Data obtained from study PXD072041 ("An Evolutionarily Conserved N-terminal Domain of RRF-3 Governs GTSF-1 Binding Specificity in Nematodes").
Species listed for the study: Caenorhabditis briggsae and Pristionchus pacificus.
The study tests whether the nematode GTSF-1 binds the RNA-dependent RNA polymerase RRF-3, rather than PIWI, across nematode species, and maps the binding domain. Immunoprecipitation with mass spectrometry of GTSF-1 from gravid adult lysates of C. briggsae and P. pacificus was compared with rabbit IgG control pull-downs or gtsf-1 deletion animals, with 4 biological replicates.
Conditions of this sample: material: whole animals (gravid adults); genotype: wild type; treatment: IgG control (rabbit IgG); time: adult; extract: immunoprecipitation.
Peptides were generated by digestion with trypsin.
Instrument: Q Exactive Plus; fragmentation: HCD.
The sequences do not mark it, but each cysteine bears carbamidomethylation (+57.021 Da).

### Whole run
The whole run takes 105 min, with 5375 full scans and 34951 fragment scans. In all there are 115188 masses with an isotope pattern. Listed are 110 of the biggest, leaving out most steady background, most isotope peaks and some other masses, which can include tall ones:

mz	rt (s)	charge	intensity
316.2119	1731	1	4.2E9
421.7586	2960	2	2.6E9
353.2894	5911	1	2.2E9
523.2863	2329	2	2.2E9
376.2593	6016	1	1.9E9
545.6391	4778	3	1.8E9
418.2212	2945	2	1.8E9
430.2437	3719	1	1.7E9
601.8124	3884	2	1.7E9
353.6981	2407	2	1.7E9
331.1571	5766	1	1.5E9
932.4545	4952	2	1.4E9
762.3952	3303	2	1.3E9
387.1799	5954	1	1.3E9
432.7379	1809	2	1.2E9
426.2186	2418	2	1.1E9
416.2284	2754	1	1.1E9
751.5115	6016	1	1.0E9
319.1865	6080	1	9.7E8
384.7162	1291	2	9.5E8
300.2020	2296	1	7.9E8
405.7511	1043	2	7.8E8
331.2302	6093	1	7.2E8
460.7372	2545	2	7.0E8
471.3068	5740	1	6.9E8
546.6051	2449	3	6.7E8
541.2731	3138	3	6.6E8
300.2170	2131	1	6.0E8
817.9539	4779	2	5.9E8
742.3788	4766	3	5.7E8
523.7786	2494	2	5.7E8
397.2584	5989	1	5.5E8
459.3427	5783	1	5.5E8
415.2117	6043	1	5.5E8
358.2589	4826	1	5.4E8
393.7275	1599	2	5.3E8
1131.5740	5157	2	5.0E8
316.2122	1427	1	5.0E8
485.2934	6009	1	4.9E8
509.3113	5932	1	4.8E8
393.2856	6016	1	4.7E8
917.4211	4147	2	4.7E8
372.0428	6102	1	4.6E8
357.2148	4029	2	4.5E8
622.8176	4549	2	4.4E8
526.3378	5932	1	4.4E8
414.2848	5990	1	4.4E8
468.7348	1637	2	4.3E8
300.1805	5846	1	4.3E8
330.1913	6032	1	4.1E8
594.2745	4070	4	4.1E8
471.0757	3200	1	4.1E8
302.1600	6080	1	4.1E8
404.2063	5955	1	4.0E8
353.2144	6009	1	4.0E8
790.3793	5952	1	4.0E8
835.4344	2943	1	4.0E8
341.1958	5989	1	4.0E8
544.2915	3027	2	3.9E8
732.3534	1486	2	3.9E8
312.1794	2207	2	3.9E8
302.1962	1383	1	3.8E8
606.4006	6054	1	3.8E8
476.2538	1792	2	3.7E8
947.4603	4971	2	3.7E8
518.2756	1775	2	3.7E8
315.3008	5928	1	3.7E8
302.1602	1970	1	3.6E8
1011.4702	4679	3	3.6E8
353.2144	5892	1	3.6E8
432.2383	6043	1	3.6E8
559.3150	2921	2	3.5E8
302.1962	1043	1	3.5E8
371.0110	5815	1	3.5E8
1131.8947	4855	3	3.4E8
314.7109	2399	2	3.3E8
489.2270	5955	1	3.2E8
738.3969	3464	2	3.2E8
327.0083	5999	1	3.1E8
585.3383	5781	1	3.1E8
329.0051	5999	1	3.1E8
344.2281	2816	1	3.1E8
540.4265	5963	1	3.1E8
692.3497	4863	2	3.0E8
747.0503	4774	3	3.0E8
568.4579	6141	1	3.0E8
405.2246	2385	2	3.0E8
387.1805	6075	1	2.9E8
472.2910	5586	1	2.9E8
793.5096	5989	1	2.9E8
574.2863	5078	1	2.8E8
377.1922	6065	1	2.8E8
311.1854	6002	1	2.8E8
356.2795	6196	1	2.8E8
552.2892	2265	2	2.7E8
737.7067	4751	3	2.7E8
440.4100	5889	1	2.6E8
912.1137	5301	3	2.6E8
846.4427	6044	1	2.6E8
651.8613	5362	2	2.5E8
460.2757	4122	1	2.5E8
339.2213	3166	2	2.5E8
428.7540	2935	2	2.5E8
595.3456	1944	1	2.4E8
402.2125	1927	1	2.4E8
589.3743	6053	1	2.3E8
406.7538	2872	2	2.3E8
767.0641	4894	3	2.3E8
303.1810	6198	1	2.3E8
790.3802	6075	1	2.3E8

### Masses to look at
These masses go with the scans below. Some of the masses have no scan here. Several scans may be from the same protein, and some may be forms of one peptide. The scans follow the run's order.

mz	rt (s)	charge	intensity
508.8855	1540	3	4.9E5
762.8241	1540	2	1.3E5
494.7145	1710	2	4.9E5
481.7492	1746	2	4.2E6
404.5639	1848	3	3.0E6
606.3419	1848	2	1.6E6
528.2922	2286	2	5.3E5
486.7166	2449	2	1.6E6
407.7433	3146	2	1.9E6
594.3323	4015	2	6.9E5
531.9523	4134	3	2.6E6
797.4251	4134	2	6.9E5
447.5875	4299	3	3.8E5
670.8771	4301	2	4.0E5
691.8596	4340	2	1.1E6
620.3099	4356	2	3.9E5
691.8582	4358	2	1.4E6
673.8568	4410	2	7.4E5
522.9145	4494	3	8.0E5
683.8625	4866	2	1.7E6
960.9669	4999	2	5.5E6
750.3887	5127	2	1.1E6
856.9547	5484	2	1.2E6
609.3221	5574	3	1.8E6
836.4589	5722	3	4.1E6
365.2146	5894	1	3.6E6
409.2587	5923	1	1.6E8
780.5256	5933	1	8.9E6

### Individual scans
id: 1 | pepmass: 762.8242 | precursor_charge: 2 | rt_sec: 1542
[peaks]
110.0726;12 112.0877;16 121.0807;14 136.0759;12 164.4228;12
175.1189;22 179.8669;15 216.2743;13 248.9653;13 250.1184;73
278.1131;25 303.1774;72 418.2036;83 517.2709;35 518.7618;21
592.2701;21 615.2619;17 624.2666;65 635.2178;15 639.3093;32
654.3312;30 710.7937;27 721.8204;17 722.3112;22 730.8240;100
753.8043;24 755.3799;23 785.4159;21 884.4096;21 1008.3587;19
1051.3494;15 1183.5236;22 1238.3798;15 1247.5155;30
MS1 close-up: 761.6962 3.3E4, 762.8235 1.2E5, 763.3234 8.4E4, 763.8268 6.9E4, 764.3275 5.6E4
Proposed sequence: NYSM[+15.9949]EETHVN[+0.9840]GAR [99%]
Fragment matches: 110.0726: Imm-H; 112.0877: Imm-R-NH3; 136.0759: Imm-Y; 175.1189: y1; 250.1184: a2; 278.1131: b2; 303.1774: y3; 418.2036: y4; 517.2709: y5; 592.2701: y11-CH4SO^2; 615.2619: y11-H2O^2; 624.2666: y11^2; 654.3312: y6; 730.8240: parent-CH4SO^2; 755.3799: y7; 884.4096: y8; 1008.3587: b8; 1183.5236: y11-CH4SO; 1247.5155: y11

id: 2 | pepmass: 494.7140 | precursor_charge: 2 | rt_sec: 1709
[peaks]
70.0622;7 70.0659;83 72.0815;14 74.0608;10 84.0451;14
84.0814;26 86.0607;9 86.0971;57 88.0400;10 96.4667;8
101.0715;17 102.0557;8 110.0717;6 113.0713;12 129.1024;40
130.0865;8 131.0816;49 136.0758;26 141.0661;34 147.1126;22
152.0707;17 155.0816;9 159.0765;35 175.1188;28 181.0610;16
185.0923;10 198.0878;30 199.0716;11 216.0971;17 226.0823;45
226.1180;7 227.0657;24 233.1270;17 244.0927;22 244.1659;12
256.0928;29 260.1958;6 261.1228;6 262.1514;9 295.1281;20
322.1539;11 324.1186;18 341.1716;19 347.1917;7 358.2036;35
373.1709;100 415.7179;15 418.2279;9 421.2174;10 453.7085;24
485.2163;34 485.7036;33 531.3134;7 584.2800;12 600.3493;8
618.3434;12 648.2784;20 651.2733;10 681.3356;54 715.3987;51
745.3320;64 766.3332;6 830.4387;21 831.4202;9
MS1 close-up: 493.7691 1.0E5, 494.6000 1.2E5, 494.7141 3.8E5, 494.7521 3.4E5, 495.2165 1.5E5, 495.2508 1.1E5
Proposed sequence: QDPYYM[+15.9949]R [99%]
Fragment matches: 70.0659: Imm-P; 84.0451: Imm-Q-NH3; 88.0400: Imm-D; 101.0715: a1; 136.0758: Imm-Y; 175.1188: y1; 216.0971: a2; 226.0823: b2-H2O; 227.0657: b2-NH3; 244.0927: b2; 322.1539: y2; 324.1186: b3-NH3; 341.1716: y5-CH4SO^2; 373.1709: y5^2; 421.2174: y3-CH4SO; 485.2163: y3; 485.7036: parent-H2O^2; 584.2800: y4-CH4SO; 648.2784: y4; 681.3356: y5-CH4SO; 745.3320: y5
Another precursor seems to contribute: GTDPSLAAEK [z=2] - 147.1126: y1; 159.0765: b2; 347.1917: y3; 418.2279: y4; 531.3134: y5; 618.3434: y6; 715.3987: y7

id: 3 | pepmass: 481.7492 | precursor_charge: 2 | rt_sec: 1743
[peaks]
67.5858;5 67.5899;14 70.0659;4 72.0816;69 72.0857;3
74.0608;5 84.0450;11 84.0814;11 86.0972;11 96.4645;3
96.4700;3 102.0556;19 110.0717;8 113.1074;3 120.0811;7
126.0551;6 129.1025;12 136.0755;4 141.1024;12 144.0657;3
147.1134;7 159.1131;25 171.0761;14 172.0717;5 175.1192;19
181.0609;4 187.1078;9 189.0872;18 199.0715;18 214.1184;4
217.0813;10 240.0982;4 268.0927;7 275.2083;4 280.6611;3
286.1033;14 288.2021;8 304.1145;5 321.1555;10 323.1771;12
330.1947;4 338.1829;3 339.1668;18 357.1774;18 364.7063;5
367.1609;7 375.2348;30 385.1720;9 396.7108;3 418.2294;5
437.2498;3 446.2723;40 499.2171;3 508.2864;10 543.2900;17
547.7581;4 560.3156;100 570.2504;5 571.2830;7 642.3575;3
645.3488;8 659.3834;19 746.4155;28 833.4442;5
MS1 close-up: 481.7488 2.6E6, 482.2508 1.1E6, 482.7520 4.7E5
Proposed sequence: ESSVNASLR [99%]
Fragment matches: 72.0816: Imm-V; 84.0450: Imm-E-H2O; 86.0972: Imm-L/I; 102.0556: a1; 159.1131: int. SV-CO; 175.1192: y1; 187.1078: int. SV; 189.0872: a2; 199.0715: b2-H2O; 214.1184: int. VN; 217.0813: b2; 280.6611: y5^2; 286.1033: b3-H2O; 288.2021: y2; 304.1145: b3; 330.1947: y6^2; 364.7063: y7-H2O^2; 375.2348: y3; 385.1720: b4-H2O; 446.2723: y4; 499.2171: b5-H2O; 543.2900: y5-NH3; 560.3156: y5; 570.2504: b6-H2O; 642.3575: y6-NH3; 659.3834: y6; 746.4155: y7; 833.4442: y8

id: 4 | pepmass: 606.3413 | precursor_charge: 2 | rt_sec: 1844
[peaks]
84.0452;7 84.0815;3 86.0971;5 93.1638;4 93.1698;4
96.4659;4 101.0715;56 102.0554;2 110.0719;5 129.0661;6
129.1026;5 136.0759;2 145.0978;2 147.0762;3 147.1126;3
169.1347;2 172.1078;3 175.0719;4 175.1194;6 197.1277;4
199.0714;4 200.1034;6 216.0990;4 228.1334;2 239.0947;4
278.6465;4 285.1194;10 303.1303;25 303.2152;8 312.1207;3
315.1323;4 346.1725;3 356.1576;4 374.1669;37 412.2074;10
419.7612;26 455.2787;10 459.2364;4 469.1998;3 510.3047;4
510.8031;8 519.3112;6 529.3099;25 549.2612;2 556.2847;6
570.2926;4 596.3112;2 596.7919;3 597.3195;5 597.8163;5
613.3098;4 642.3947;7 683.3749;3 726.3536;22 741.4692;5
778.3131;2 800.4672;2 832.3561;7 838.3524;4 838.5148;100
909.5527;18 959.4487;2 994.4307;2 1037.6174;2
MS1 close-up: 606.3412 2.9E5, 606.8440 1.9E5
Proposed sequence: SSQAPVIPEKR [99%]
Fragment matches: 84.0452: Imm-E-H2O; 84.0815: Imm-K-NH3; 86.0971: Imm-L/I; 101.0715: Imm-Q; 102.0554: Imm-E; 147.0762: a2; 169.1347: int. PV-CO; 172.1078: int. QA-CO; 175.0719: b2; 175.1194: y1; 197.1277: int. PV; 200.1034: int. QA; 216.0990: int. SQ; 285.1194: b3-H2O; 303.1303: b3; 303.2152: y2; 346.1725: a4; 356.1576: b4-H2O; 374.1669: b4; 419.7612: y7^2; 455.2787: y8^2; 510.3047: y9-H2O^2; 510.8031: y9-NH3^2; 519.3112: y9^2; 529.3099: y4; 570.2926: b6; 642.3947: y5; 683.3749: b7; 741.4692: y6; 838.5148: y7; 909.5527: y8; 1037.6174: y9

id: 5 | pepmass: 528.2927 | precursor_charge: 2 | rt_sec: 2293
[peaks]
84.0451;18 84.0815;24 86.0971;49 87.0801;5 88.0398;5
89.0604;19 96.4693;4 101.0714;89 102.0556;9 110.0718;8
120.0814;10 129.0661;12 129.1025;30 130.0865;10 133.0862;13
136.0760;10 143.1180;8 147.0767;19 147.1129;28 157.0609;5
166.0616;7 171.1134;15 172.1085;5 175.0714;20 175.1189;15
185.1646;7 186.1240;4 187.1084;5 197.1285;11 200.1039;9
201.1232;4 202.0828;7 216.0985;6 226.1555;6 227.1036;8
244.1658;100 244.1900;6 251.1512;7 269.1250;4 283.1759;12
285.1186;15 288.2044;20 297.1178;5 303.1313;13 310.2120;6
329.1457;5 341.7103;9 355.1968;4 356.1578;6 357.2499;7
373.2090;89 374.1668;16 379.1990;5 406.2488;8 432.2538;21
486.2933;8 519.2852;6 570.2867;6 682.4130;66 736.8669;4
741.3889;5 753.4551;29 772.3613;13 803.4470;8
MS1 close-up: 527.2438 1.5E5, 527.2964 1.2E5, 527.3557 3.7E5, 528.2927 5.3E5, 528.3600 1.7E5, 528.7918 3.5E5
Compared with scan 4, the neutral mass is about 156.10 Da lighter. The peaks in common include scan 4's b2, b3, b4 and b6. Moved by the same mass, divided by the ion's charge: scan 4's y2 to 147.1129 (y1 here), y4 to 373.2090 (y3 here), y5 to 486.2933 (y4 here), y7 to 682.4130 (y6 here), y7^2 to 341.7103 (y6^2 here).
Proposed sequence: SSQAPVIPEK [98%]
Fragment matches: 84.0451: Imm-E-H2O; 84.0815: Imm-K-NH3; 86.0971: Imm-L/I; 101.0714: Imm-Q; 102.0556: Imm-E; 129.1025: y1-H2O; 130.0865: y1-NH3; 147.0767: a2; 147.1129: y1; 157.0609: b2-H2O; 172.1085: int. QA-CO; 175.0714: b2; 197.1285: int. PV; 200.1039: int. QA; 216.0985: int. SQ; 227.1036: int. PE; 285.1186: b3-H2O; 303.1313: b3; 310.2120: int. PVI; 341.7103: y6^2; 355.1968: y3-H2O; 356.1578: b4-H2O; 373.2090: y3; 374.1668: b4; 432.2538: y8-H2O^2; 486.2933: y4; 519.2852: parent-H2O^2; 570.2867: b6; 682.4130: y6; 753.4551: y7

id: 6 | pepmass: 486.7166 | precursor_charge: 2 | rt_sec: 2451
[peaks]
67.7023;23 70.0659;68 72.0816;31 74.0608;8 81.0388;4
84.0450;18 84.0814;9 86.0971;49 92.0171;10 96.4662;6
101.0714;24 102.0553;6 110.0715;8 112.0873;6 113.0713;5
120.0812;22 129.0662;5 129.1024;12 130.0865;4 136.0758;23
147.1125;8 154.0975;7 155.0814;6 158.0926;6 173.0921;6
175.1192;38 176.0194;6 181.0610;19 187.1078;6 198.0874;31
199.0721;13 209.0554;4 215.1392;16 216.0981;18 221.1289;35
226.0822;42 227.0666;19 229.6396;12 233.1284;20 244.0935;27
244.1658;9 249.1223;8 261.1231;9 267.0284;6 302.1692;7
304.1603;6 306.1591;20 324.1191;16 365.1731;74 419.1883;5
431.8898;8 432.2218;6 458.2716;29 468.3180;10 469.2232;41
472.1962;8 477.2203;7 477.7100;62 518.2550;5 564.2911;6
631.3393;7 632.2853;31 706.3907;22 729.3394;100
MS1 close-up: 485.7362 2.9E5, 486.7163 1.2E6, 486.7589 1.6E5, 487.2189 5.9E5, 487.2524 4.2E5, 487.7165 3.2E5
Against scan 2, the neutral mass is about 15.99 Da lighter. Shared peaks include that scan's b2 and y1. Moved by the same mass, divided by the ion's charge: scan 2's y2 to 306.1591, y3 to 469.2232, y4 to 632.2853, y5 to 729.3394, y5^2 to 365.1731.
Proposed sequence: QDPYYMR [99%]
Fragment matches: 70.0659: Imm-P; 84.0450: Imm-Q-NH3; 101.0714: a1; 112.0873: Imm-R-NH3; 136.0758: Imm-Y; 158.0926: y1-NH3; 175.1192: y1; 216.0981: a2; 226.0822: b2-H2O; 227.0666: b2-NH3; 233.1284: int. PY-CO; 244.0935: b2; 261.1231: int. PY; 306.1591: y2; 324.1191: b3-NH3; 365.1731: y5^2; 469.2232: y3; 477.7100: parent-H2O^2; 632.2853: y4; 729.3394: y5

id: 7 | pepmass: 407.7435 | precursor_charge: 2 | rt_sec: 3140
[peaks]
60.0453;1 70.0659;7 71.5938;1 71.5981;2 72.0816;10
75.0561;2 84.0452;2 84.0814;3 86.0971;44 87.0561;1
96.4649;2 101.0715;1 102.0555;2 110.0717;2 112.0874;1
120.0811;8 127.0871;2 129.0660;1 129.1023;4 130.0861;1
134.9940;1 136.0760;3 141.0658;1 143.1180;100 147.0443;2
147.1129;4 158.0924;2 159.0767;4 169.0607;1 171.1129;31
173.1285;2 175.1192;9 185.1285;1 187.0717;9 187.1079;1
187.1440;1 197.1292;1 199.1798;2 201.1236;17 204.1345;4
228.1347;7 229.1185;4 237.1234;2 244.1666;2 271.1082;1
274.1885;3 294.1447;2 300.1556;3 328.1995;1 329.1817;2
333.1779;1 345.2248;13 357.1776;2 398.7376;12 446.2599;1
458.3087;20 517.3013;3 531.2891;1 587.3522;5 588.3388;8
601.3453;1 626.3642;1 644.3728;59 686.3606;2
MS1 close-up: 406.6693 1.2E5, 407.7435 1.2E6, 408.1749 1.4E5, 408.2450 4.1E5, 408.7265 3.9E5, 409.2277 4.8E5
Proposed sequence: GLGEIAVR [99%]
Fragment matches: 72.0816: Imm-V; 84.0452: Imm-E-H2O; 86.0971: Imm-L/I; 102.0555: Imm-E; 112.0874: Imm-R-NH3; 143.1180: a2; 158.0924: y1-NH3; 159.0767: int. GE-CO; 169.0607: int. GE-H2O; 171.1129: b2; 175.1192: y1; 185.1285: int. IA; 187.0717: int. GE; 228.1347: b3; 274.1885: y2; 300.1556: int. LGE; 328.1995: y3-NH3; 329.1817: a4; 345.2248: y3; 357.1776: b4; 398.7376: parent-H2O^2; 458.3087: y4; 587.3522: y5; 626.3642: y6-H2O; 644.3728: y6

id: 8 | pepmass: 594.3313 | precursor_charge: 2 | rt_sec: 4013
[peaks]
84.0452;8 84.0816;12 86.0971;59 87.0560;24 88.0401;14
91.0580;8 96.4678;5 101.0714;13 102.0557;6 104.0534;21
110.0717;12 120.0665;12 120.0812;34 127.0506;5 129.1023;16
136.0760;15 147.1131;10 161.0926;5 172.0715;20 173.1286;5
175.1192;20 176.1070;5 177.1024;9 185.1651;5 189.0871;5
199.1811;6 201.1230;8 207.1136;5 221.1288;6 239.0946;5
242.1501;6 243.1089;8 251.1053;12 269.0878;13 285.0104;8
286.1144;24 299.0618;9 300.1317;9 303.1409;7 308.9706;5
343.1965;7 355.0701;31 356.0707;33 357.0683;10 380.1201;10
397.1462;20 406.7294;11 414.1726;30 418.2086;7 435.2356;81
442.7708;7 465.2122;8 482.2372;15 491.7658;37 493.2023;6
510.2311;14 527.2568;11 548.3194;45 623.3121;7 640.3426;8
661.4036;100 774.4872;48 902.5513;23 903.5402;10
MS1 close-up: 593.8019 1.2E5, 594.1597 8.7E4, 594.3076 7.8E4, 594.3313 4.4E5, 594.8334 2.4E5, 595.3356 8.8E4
Proposed sequence: NGNQIIIPYR [99%]
Fragment matches: 84.0452: Imm-Q-NH3; 86.0971: Imm-L/I; 87.0560: a1; 101.0714: Imm-Q; 136.0760: Imm-Y; 172.0715: b2; 175.1192: y1; 242.1501: int. QI; 243.1089: int. NQ; 269.0878: b3-NH3; 286.1144: b3; 300.1317: int. GNQ; 397.1462: b4-NH3; 414.1726: b4; 418.2086: y3-NH3; 435.2356: y3; 510.2311: b5-NH3; 527.2568: b5; 548.3194: y4; 623.3121: b6-NH3; 640.3426: b6; 661.4036: y5; 774.4872: y6; 902.5513: y7

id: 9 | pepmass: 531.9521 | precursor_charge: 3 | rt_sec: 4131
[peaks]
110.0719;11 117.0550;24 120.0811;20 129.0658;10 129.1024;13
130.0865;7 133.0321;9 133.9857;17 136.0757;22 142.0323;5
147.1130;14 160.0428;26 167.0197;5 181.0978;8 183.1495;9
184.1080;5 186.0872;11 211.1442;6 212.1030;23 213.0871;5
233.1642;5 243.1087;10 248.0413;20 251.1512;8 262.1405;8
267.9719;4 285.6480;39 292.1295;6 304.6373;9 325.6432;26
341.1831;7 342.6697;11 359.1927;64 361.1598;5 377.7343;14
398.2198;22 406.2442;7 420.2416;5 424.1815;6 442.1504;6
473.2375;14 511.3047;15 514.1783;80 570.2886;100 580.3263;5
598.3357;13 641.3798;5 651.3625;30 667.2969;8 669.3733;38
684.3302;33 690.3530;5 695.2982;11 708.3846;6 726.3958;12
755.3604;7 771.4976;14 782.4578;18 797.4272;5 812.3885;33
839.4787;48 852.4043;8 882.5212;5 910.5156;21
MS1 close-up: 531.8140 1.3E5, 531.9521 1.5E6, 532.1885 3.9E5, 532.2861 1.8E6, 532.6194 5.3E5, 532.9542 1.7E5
Proposed sequence: FIHLSALGANPNPDK [99%]
Fragment matches: 110.0719: Imm-H; 120.0811: Imm-F; 129.0658: int. GA; 129.1024: y1-H2O; 130.0865: y1-NH3; 147.1130: y1; 184.1080: int. NP-CO; 186.0872: int. AN; 212.1030: int. NP; 213.0871: int. PD; 233.1642: a2; 243.1087: int. GAN; 251.1512: int. IH; 262.1405: y2; 285.6480: y5^2; 341.1831: y3-H2O; 342.6697: y6^2; 359.1927: y3; 398.2198: b3; 420.2416: b8^2; 424.1815: int. PNPD; 473.2375: y4; 511.3047: b4; 570.2886: y5; 580.3263: b5-H2O; 598.3357: b5; 641.3798: a6; 651.3625: b6-H2O; 669.3733: b6; 684.3302: y6; 782.4578: b7; 797.4272: parent^2; 812.3885: y8; 839.4787: b8; 882.5212: a9; 910.5156: b9

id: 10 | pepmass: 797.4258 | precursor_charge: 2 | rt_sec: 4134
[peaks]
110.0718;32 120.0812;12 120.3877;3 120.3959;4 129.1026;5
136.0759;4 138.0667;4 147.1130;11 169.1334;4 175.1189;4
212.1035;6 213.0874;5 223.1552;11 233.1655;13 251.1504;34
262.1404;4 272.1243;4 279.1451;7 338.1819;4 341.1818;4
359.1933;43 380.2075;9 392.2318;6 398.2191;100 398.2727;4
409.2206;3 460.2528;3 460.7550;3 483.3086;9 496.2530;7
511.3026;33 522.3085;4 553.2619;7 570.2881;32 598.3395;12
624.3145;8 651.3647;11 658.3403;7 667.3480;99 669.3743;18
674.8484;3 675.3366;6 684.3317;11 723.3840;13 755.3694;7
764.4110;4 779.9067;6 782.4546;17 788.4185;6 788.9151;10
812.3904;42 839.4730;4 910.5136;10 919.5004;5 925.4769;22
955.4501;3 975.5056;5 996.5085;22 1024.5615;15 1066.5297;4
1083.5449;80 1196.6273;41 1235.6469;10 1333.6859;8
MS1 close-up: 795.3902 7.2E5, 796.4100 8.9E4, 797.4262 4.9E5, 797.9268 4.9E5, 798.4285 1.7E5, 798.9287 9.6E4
The same neutral mass as scan 9, at another charge and at about the same time. Shared peaks include scan 9's b8, b9, y1, y2, y3, y5, y6 and y8.
Proposed sequence: FIHLSALGANPNPDK [99%]
Fragment matches: 110.0718: Imm-H; 120.0812: Imm-F; 129.1026: y1-H2O; 147.1130: y1; 212.1035: int. NP; 213.0874: int. PD; 223.1552: int. IH-CO; 233.1655: a2; 251.1504: int. IH; 262.1404: y2; 338.1819: int. HLS; 341.1818: y3-H2O; 359.1933: y3; 380.2075: b3-H2O; 398.2191: b3; 409.2206: int. HLSA; 483.3086: a4; 511.3026: b4; 553.2619: y5-NH3; 570.2881: y5; 598.3395: b5; 651.3647: b6-H2O; 658.3403: b13-NH3^2; 667.3480: y13^2; 669.3743: b6; 684.3317: y6; 755.3694: y7; 782.4546: b7; 788.4185: parent-H2O^2; 788.9151: parent-NH3^2; 812.3904: y8; 839.4730: b8; 910.5136: b9; 925.4769: y9; 996.5085: y10; 1024.5615: b10; 1083.5449: y11; 1196.6273: y12; 1235.6469: b12; 1333.6859: y13

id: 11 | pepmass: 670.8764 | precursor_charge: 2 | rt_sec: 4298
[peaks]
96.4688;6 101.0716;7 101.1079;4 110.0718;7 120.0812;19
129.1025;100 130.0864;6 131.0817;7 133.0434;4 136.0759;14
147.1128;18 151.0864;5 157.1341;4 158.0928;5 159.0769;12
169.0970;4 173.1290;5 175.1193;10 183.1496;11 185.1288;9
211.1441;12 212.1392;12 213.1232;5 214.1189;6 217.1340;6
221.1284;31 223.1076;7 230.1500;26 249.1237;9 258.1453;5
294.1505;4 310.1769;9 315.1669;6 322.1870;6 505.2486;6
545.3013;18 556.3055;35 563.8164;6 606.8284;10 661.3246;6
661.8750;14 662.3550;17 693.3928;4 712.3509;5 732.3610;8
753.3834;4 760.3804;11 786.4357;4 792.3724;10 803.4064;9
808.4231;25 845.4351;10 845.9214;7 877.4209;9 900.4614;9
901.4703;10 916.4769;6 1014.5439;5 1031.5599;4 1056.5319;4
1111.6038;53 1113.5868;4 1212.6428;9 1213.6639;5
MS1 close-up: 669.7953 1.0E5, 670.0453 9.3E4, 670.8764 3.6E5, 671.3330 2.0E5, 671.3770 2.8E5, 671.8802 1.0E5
Proposed sequence: KTPLDTVYLYK [98%]
Fragment matches: 101.1079: a1; 129.1025: y1-H2O; 130.0864: y1-NH3; 136.0759: Imm-Y; 147.1128: y1; 212.1392: b2-H2O; 213.1232: b2-NH3; 230.1500: b2; 310.1769: y2; 556.3055: y9^2; 606.8284: y10^2; 661.8750: parent-H2O^2; 662.3550: parent-NH3^2; 786.4357: y6; 901.4703: y7; 1014.5439: y8; 1031.5599: b9; 1111.6038: y9; 1212.6428: y10

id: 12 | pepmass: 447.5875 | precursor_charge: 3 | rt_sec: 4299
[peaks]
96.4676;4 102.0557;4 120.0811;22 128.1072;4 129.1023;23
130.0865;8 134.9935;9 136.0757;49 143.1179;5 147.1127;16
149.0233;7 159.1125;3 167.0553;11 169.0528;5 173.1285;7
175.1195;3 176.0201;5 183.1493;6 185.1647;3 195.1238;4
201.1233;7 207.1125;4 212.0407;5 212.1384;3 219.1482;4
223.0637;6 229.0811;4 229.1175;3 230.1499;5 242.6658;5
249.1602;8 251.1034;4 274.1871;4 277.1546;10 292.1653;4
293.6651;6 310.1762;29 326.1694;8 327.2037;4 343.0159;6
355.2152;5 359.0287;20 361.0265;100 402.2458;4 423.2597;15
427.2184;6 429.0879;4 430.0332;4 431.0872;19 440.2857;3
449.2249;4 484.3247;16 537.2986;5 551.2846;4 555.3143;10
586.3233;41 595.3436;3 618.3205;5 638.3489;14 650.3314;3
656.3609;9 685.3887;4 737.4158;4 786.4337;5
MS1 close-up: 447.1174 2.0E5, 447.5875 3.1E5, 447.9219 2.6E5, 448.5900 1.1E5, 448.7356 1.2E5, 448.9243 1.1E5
The same neutral mass as scan 11, at another charge and at about the same time. Shared peaks include scan 11's b2, y1, y2 and y6.
Proposed sequence: KTPLDTVYLYK [99%]
Fragment matches: 129.1023: y1-H2O; 130.0865: y1-NH3; 136.0757: Imm-Y; 147.1127: y1; 212.1384: b2-H2O; 230.1499: b2; 292.1653: y2-H2O; 293.6651: y4^2; 310.1762: y2; 326.1694: int. PLD; 327.2037: b3; 423.2597: y3; 427.2184: int. TPLD; 440.2857: b4; 537.2986: b5-H2O; 555.3143: b5; 586.3233: y4; 638.3489: b6-H2O; 656.3609: b6; 685.3887: y5; 737.4158: b7-H2O; 786.4337: y6

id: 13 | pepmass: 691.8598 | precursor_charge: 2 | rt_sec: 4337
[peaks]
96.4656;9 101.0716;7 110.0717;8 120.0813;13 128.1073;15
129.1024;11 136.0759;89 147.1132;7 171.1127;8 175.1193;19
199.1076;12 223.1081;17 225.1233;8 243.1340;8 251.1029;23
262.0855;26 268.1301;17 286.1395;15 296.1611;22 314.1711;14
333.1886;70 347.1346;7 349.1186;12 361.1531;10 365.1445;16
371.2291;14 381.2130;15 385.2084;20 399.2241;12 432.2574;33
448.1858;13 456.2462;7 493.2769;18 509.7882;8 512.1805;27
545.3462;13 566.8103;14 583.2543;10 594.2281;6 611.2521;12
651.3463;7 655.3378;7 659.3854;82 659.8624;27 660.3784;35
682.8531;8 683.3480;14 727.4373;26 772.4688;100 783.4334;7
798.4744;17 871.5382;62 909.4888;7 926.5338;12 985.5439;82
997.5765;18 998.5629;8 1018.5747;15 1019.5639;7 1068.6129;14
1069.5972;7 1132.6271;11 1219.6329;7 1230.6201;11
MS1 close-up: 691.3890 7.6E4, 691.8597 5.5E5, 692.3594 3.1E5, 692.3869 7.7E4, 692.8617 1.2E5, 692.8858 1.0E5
Proposed sequence: YSNM[+15.9949]VINLVGTR [99%]
Fragment matches: 136.0759: Imm-Y; 175.1193: y1; 223.1081: a2; 251.1029: b2; 262.0855: int. NM[+15.9949]; 333.1886: y3; 347.1346: b3-H2O; 349.1186: int. SNM[+15.9949]; 361.1531: int. NM[+15.9949]V; 365.1445: b3; 371.2291: int. LVGT; 432.2574: y4; 448.1858: b4-CH4SO; 509.7882: y9^2; 512.1805: b4; 545.3462: y5; 566.8103: y10^2; 583.2543: a5; 594.2281: b5-NH3; 611.2521: b5; 659.3854: y6; 659.8624: parent-CH4SO^2; 682.8531: parent-H2O^2; 683.3480: parent-NH3^2; 772.4688: y7; 871.5382: y8; 1018.5747: y9; 1068.6129: y10-CH4SO; 1132.6271: y10; 1219.6329: y11

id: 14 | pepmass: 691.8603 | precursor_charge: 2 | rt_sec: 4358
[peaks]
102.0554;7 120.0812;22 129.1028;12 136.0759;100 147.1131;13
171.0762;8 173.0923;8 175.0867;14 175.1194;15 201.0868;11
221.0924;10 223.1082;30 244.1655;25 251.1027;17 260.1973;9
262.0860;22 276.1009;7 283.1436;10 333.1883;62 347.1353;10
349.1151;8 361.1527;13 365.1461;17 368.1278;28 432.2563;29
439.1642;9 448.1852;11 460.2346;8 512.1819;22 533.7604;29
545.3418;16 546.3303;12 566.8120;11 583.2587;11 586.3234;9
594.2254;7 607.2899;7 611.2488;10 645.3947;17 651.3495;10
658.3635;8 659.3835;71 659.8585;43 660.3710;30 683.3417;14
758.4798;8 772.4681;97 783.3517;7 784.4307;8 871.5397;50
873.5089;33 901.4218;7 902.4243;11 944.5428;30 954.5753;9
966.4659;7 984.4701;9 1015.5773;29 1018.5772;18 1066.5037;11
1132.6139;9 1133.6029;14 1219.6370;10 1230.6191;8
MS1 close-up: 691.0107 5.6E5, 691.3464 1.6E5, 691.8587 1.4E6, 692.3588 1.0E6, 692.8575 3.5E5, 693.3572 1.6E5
Same precursor as scan 13 and at about the same time. Recurring here: scan 13's y5, y6, y7, y8, y9, y10, y10^2 and y11.
Proposed sequence: YSNM[+15.9949]VINLVGTR [99%]
Fragment matches: 136.0759: Imm-Y; 175.1194: y1; 223.1082: a2; 251.1027: b2; 262.0860: int. NM[+15.9949]; 333.1883: y3; 347.1353: b3-H2O; 349.1151: int. SNM[+15.9949]; 361.1527: int. NM[+15.9949]V; 365.1461: b3; 432.2563: y4; 448.1852: b4-CH4SO; 512.1819: b4; 545.3418: y5; 566.8120: y10^2; 583.2587: a5; 594.2254: b5-NH3; 611.2488: b5; 659.3835: y6; 659.8585: parent-CH4SO^2; 683.3417: parent-NH3^2; 772.4681: y7; 871.5397: y8; 954.5753: y9-CH4SO; 1018.5772: y9; 1132.6139: y10; 1219.6370: y11

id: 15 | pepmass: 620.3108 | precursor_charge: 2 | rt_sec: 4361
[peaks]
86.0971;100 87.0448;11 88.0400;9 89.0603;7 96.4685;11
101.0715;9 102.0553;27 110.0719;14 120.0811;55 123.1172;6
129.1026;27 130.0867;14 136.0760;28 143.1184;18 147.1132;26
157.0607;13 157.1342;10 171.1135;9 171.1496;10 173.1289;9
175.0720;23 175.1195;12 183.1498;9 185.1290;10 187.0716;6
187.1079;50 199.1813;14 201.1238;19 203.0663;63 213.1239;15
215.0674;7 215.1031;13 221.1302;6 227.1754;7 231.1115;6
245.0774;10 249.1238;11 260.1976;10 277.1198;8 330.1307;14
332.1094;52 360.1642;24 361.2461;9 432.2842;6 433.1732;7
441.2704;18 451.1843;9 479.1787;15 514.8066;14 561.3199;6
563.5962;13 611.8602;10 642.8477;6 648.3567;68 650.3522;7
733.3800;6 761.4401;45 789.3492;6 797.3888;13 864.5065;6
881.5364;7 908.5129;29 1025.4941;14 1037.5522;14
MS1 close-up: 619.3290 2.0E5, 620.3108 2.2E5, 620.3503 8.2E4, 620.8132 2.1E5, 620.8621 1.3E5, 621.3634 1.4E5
Proposed sequence: SDEFLSEATLK [99%]
Fragment matches: 86.0971: Imm-L/I; 88.0400: Imm-D; 102.0553: Imm-E; 120.0811: Imm-F; 129.1026: y1-H2O; 130.0867: y1-NH3; 147.1132: y1; 173.1289: int. LS-CO; 175.0720: a2; 201.1238: int. LS; 203.0663: b2; 245.0774: int. DE; 249.1238: int. EF-CO; 260.1976: y2; 277.1198: int. EF; 332.1094: b3; 361.2461: y3; 432.2842: y4; 451.1843: a4; 479.1787: b4; 561.3199: y5; 648.3567: y6; 761.4401: y7; 908.5129: y8; 1037.5522: y9

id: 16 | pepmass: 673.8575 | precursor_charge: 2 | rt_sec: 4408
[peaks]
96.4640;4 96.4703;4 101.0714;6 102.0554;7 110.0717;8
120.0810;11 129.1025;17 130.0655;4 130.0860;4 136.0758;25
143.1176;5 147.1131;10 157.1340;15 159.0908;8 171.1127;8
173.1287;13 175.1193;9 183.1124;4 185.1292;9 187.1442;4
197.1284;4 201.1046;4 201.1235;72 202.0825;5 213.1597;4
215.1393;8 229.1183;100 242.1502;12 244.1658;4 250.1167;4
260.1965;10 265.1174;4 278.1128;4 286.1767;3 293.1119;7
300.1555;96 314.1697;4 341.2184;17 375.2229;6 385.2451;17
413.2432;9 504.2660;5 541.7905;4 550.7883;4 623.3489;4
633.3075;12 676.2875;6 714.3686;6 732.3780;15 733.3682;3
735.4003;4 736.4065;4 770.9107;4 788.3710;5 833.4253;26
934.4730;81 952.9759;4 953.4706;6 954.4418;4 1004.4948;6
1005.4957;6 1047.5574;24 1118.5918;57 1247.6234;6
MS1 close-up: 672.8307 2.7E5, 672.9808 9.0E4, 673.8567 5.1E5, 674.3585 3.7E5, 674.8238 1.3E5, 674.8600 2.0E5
Proposed sequence: VEAITTVEEDIK [99%]
Fragment matches: 102.0554: Imm-E; 129.1025: y1-H2O; 130.0860: y1-NH3; 147.1131: y1; 157.1340: int. AI-CO; 185.1292: int. AI; 187.1442: int. IT-CO; 197.1284: int. IT-H2O; 201.1235: a2; 215.1393: int. IT; 229.1183: b2; 260.1965: y2; 286.1767: int. AIT; 300.1555: b3; 314.1697: int. EAI; 375.2229: y3; 385.2451: a4; 413.2432: b4; 504.2660: y4; 633.3075: y5; 714.3686: y6-H2O; 732.3780: y6; 833.4253: y7; 934.4730: y8; 1047.5574: y9; 1118.5918: y10

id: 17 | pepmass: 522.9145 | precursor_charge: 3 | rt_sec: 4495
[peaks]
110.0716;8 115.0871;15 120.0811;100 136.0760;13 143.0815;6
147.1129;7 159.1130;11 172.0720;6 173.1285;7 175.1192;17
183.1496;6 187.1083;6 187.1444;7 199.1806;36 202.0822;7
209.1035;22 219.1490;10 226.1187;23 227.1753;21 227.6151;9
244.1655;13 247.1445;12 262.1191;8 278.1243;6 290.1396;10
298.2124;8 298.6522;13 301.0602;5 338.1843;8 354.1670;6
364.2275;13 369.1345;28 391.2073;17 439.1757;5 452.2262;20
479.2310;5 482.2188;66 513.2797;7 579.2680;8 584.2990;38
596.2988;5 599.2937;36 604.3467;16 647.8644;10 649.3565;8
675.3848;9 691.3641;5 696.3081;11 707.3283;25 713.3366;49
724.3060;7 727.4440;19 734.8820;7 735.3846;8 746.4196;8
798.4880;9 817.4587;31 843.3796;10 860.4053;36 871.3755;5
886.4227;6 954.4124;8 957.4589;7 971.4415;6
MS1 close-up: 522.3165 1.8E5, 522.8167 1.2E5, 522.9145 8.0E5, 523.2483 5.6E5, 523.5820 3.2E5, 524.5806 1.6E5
Proposed sequence: AHCLPQFNFNYR [99%]
Fragment matches: 110.0716: Imm-H; 120.0811: Imm-F; 136.0760: Imm-Y; 175.1192: y1; 209.1035: b2; 226.1187: int. PQ; 262.1191: int. FN; 290.1396: b5^2; 338.1843: y2; 354.1670: b6^2; 369.1345: b3; 452.2262: y3; 482.2188: b4; 579.2680: b5; 599.2937: y4; 696.3081: y5-NH3; 707.3283: b6; 713.3366: y5; 843.3796: y6-NH3; 860.4053: y6; 971.4415: y7-NH3

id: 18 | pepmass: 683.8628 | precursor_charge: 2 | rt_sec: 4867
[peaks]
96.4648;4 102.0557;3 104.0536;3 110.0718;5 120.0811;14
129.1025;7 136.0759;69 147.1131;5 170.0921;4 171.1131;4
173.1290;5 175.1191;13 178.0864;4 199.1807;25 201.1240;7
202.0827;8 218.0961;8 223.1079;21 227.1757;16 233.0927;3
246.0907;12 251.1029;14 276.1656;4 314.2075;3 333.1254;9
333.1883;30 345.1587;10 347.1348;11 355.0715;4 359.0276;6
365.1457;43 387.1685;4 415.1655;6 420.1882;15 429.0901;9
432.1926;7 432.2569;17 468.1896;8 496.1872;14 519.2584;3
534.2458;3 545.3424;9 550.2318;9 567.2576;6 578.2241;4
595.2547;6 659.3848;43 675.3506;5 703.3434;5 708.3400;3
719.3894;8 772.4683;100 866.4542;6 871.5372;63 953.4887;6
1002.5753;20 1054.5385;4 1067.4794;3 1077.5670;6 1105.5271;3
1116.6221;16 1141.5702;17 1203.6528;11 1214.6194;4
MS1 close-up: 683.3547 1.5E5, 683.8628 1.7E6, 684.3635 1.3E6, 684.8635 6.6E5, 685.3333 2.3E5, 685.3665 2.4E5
Against scan 13, this peptide measures about 15.99 Da lighter. The peaks in common include scan 13's b3, y1, y3, y4, y5, y6, y7 and y8. Shifted by that mass: scan 13's b4 to 496.1872, b5 to 595.2547, y9 to 1002.5753, y10 to 1116.6221, y11 to 1203.6528.
Proposed sequence: YSNMVINLVGTR [99%]
Fragment matches: 104.0536: Imm-M; 136.0759: Imm-Y; 175.1191: y1; 202.0827: int. SN; 218.0961: int. NM-CO; 223.1079: a2; 233.0927: b2-H2O; 246.0907: int. NM; 251.1029: b2; 276.1656: y2; 333.1254: int. SNM; 333.1883: y3; 345.1587: int. NMV; 347.1348: b3-H2O; 365.1457: b3; 432.1926: int. SNMV; 432.2569: y4; 468.1896: a4; 496.1872: b4; 545.3424: y5; 567.2576: a5; 578.2241: b5-NH3; 595.2547: b5; 659.3848: y6; 675.3506: parent-NH3^2; 708.3400: b6; 772.4683: y7; 871.5372: y8; 1002.5753: y9; 1116.6221: y10; 1203.6528: y11

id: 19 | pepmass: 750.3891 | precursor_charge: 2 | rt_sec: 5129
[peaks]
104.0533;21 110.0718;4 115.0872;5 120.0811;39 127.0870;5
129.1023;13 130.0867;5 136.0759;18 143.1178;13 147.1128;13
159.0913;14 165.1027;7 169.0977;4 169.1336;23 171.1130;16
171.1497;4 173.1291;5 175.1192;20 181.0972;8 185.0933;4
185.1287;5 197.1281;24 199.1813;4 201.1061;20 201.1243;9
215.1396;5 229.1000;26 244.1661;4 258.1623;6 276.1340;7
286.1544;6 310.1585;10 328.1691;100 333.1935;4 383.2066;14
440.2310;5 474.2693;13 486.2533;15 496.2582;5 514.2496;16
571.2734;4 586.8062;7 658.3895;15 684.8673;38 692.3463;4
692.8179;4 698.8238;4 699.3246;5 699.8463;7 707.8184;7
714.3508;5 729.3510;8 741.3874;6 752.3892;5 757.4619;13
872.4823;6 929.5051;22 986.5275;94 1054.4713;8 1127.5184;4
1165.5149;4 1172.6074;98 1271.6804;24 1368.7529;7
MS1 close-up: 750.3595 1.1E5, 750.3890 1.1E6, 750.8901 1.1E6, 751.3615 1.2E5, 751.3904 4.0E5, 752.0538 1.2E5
Proposed sequence: MPVWGGDVALGLER [99%]
Fragment matches: 104.0533: Imm-M; 143.1178: int. VA-CO; 159.0913: Imm-W; 169.1336: int. PV-CO; 171.1130: int. VA; 175.1192: y1; 185.1287: int. AL; 197.1281: int. PV; 201.1061: a2; 229.1000: b2; 286.1544: y2-H2O; 310.1585: b3-H2O; 328.1691: b3; 383.2066: int. PVW; 440.2310: int. PVWG; 474.2693: y4; 486.2533: a4; 514.2496: b4; 571.2734: b5; 586.8062: y11^2; 658.3895: y6; 684.8673: y13^2; 741.3874: parent-H2O^2; 757.4619: y7; 872.4823: y8; 929.5051: y9; 986.5275: y10; 1172.6074: y11; 1271.6804: y12

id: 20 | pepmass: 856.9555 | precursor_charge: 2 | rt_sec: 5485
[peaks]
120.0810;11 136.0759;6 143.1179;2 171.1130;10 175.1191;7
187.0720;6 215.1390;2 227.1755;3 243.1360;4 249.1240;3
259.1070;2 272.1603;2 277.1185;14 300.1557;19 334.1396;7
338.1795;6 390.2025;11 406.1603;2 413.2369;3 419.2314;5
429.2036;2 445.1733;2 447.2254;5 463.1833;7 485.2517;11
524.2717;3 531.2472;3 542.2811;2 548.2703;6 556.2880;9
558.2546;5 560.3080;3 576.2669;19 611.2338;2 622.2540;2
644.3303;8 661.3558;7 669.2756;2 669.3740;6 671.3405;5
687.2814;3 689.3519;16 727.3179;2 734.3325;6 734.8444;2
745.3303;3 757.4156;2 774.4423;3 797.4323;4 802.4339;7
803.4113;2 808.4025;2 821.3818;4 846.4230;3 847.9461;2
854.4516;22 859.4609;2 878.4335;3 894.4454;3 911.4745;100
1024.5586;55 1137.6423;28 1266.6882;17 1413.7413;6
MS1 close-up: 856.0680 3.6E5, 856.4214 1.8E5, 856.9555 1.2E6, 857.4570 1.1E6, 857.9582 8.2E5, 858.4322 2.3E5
Proposed sequence: LGEFELLGGQLAFYR [99%]
Fragment matches: 120.0810: Imm-F; 136.0759: Imm-Y; 143.1179: a2; 171.1130: b2; 175.1191: y1; 187.0720: int. GE; 215.1390: int. EL-CO; 227.1755: int. LL; 243.1360: int. EL; 249.1240: int. EF-CO; 259.1070: int. EF-H2O; 272.1603: a3; 277.1185: int. EF; 300.1557: b3; 334.1396: int. GEF; 338.1795: y2; 390.2025: int. FEL; 406.1603: int. EFE; 413.2369: int. ELLG; 419.2314: a4; 447.2254: b4; 463.1833: int. GEFE; 485.2517: y3; 548.2703: a5; 556.2880: y4; 558.2546: b5-H2O; 576.2669: b5; 661.3558: a6; 669.3740: y5; 671.3405: b6-H2O; 689.3519: b6; 774.4423: a7; 797.4323: y6; 802.4339: b7; 847.9461: parent-H2O^2; 854.4516: y7; 859.4609: b8; 894.4454: y8-NH3; 911.4745: y8; 1024.5586: y9; 1137.6423: y10; 1266.6882: y11; 1413.7413: y12

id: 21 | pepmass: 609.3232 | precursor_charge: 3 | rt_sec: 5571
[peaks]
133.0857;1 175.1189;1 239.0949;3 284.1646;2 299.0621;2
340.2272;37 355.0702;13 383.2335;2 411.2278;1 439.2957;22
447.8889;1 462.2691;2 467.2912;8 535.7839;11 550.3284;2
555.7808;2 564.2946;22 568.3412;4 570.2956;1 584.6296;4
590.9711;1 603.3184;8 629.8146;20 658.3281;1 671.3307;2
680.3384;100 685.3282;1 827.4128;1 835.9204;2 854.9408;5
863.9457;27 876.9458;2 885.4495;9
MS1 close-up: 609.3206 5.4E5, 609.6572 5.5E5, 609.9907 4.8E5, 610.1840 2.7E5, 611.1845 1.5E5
Proposed sequence: unknown

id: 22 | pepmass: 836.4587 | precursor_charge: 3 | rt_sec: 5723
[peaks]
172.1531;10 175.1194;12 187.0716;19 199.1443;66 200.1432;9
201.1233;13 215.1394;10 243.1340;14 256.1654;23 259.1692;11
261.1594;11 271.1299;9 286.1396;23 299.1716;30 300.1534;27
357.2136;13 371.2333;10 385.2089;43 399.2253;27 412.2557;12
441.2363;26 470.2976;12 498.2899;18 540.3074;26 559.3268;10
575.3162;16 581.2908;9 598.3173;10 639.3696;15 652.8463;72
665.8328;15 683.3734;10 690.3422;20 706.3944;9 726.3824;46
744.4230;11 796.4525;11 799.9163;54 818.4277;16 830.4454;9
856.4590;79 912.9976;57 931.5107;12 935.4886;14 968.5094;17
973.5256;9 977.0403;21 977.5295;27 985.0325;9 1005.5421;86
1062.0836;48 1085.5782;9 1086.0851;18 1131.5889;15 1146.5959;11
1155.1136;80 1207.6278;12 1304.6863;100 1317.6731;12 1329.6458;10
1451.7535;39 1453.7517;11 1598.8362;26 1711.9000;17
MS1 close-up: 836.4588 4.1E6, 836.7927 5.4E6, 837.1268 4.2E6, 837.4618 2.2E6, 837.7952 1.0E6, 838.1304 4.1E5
Proposed sequence: VVGELGQILFFPFELKDEASIR [99%]
Fragment matches: 175.1194: y1; 187.0716: int. GE; 199.1443: b2; 201.1233: int. SI; 215.1394: int. EL-CO; 243.1340: int. EL; 256.1654: b3; 261.1594: int. LF; 286.1396: int. VGE; 299.1716: int. LGQ; 300.1534: int. GEL; 357.2136: a4; 385.2089: b4; 399.2253: int. VGEL; 412.2557: int. LGQI; 470.2976: a5; 498.2899: b5; 575.3162: y5; 652.8463: y11^2; 683.3734: b7; 690.3422: y6; 726.3824: y12^2; 796.4525: b8; 799.9163: y13^2; 818.4277: y7; 830.4454: parent-H2O^3; 856.4590: y14^2; 912.9976: y15^2; 931.5107: y8; 968.5094: y16-NH3^2; 977.0403: y16^2; 1005.5421: y17^2; 1062.0836: y18^2; 1146.5959: y20-NH3^2; 1155.1136: y20^2; 1207.6278: y10; 1304.6863: y11; 1451.7535: y12; 1598.8362: y13; 1711.9000: y14

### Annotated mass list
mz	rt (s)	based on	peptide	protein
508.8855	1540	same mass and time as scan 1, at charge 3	NYSM[+15.9949]EETHVN[+0.9840]GAR	Epimerase (A0A2A6BW99)
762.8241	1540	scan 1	NYSM[+15.9949]EETHVN[+0.9840]GAR	Epimerase (A0A2A6BW99)
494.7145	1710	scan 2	QDPYYM[+15.9949]R	Epimerase (A0A2A6BW99)
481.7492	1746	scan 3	ESSVNASLR	Epimerase (A0A2A6BW99)
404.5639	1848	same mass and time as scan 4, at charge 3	SSQAPVIPEKR	Epimerase (A0A2A6BW99)
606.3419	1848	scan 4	SSQAPVIPEKR	Epimerase (A0A2A6BW99)
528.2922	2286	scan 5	SSQAPVIPEK	Epimerase (A0A2A6BW99)
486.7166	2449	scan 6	QDPYYMR	Epimerase (A0A2A6BW99)
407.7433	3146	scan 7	GLGEIAVR	Epimerase (A0A2A6BW99)
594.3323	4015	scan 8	NGNQIIIPYR	Epimerase (A0A2A6BW99)
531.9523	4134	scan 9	FIHLSALGANPNPDK	Epimerase (A0A2A6BW99)
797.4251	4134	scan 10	FIHLSALGANPNPDK	Epimerase (A0A2A6BW99)
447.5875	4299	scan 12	KTPLDTVYLYK	Epimerase (A0A2A6BW99)
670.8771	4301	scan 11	KTPLDTVYLYK	Epimerase (A0A2A6BW99)
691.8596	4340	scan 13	YSNM[+15.9949]VINLVGTR	Epimerase (A0A2A6BW99)
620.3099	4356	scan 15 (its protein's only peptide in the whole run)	SDEFLSEATLK	Cdk-1 (A0A454Y417) (rests on one peptide)
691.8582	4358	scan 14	YSNM[+15.9949]VINLVGTR	Epimerase (A0A2A6BW99)
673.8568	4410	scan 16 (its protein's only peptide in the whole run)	VEAITTVEEDIK	NADH dehydrogenase [ubiquinone] iron-sulfur protein 4, mitochondrial (A0A454XPT9) (rests on one peptide)
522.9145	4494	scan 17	AHCLPQFNFNYR	Epimerase (A0A2A6BW99)
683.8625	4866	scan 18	YSNMVINLVGTR	Epimerase (A0A2A6BW99)
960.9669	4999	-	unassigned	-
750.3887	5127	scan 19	MPVWGGDVALGLER	Epimerase (A0A2A6BW99)
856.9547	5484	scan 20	LGEFELLGGQLAFYR	Epimerase (A0A2A6BW99)
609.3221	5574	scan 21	unassigned	-
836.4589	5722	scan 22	VVGELGQILFFPFELKDEASIR	Epimerase (A0A2A6BW99)
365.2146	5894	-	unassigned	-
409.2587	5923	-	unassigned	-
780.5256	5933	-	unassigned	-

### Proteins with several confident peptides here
- Scans 1, 2, 3, 4, 5, 6, 7, 8, 9, 10, 11, 12, 13, 14, 17, 18, 19, 20 and 22: 14 peptides of Epimerase (WBGene00100882, A0A2A6BW99, Pristionchus pacificus). These scans cover residues 829-848, 882-898, 902-923, 928-939, 944-956, 970-984, 998-1005, 1036-1046, 1054-1067, 1100-1111 and 1169-1183 of its 1219 residues.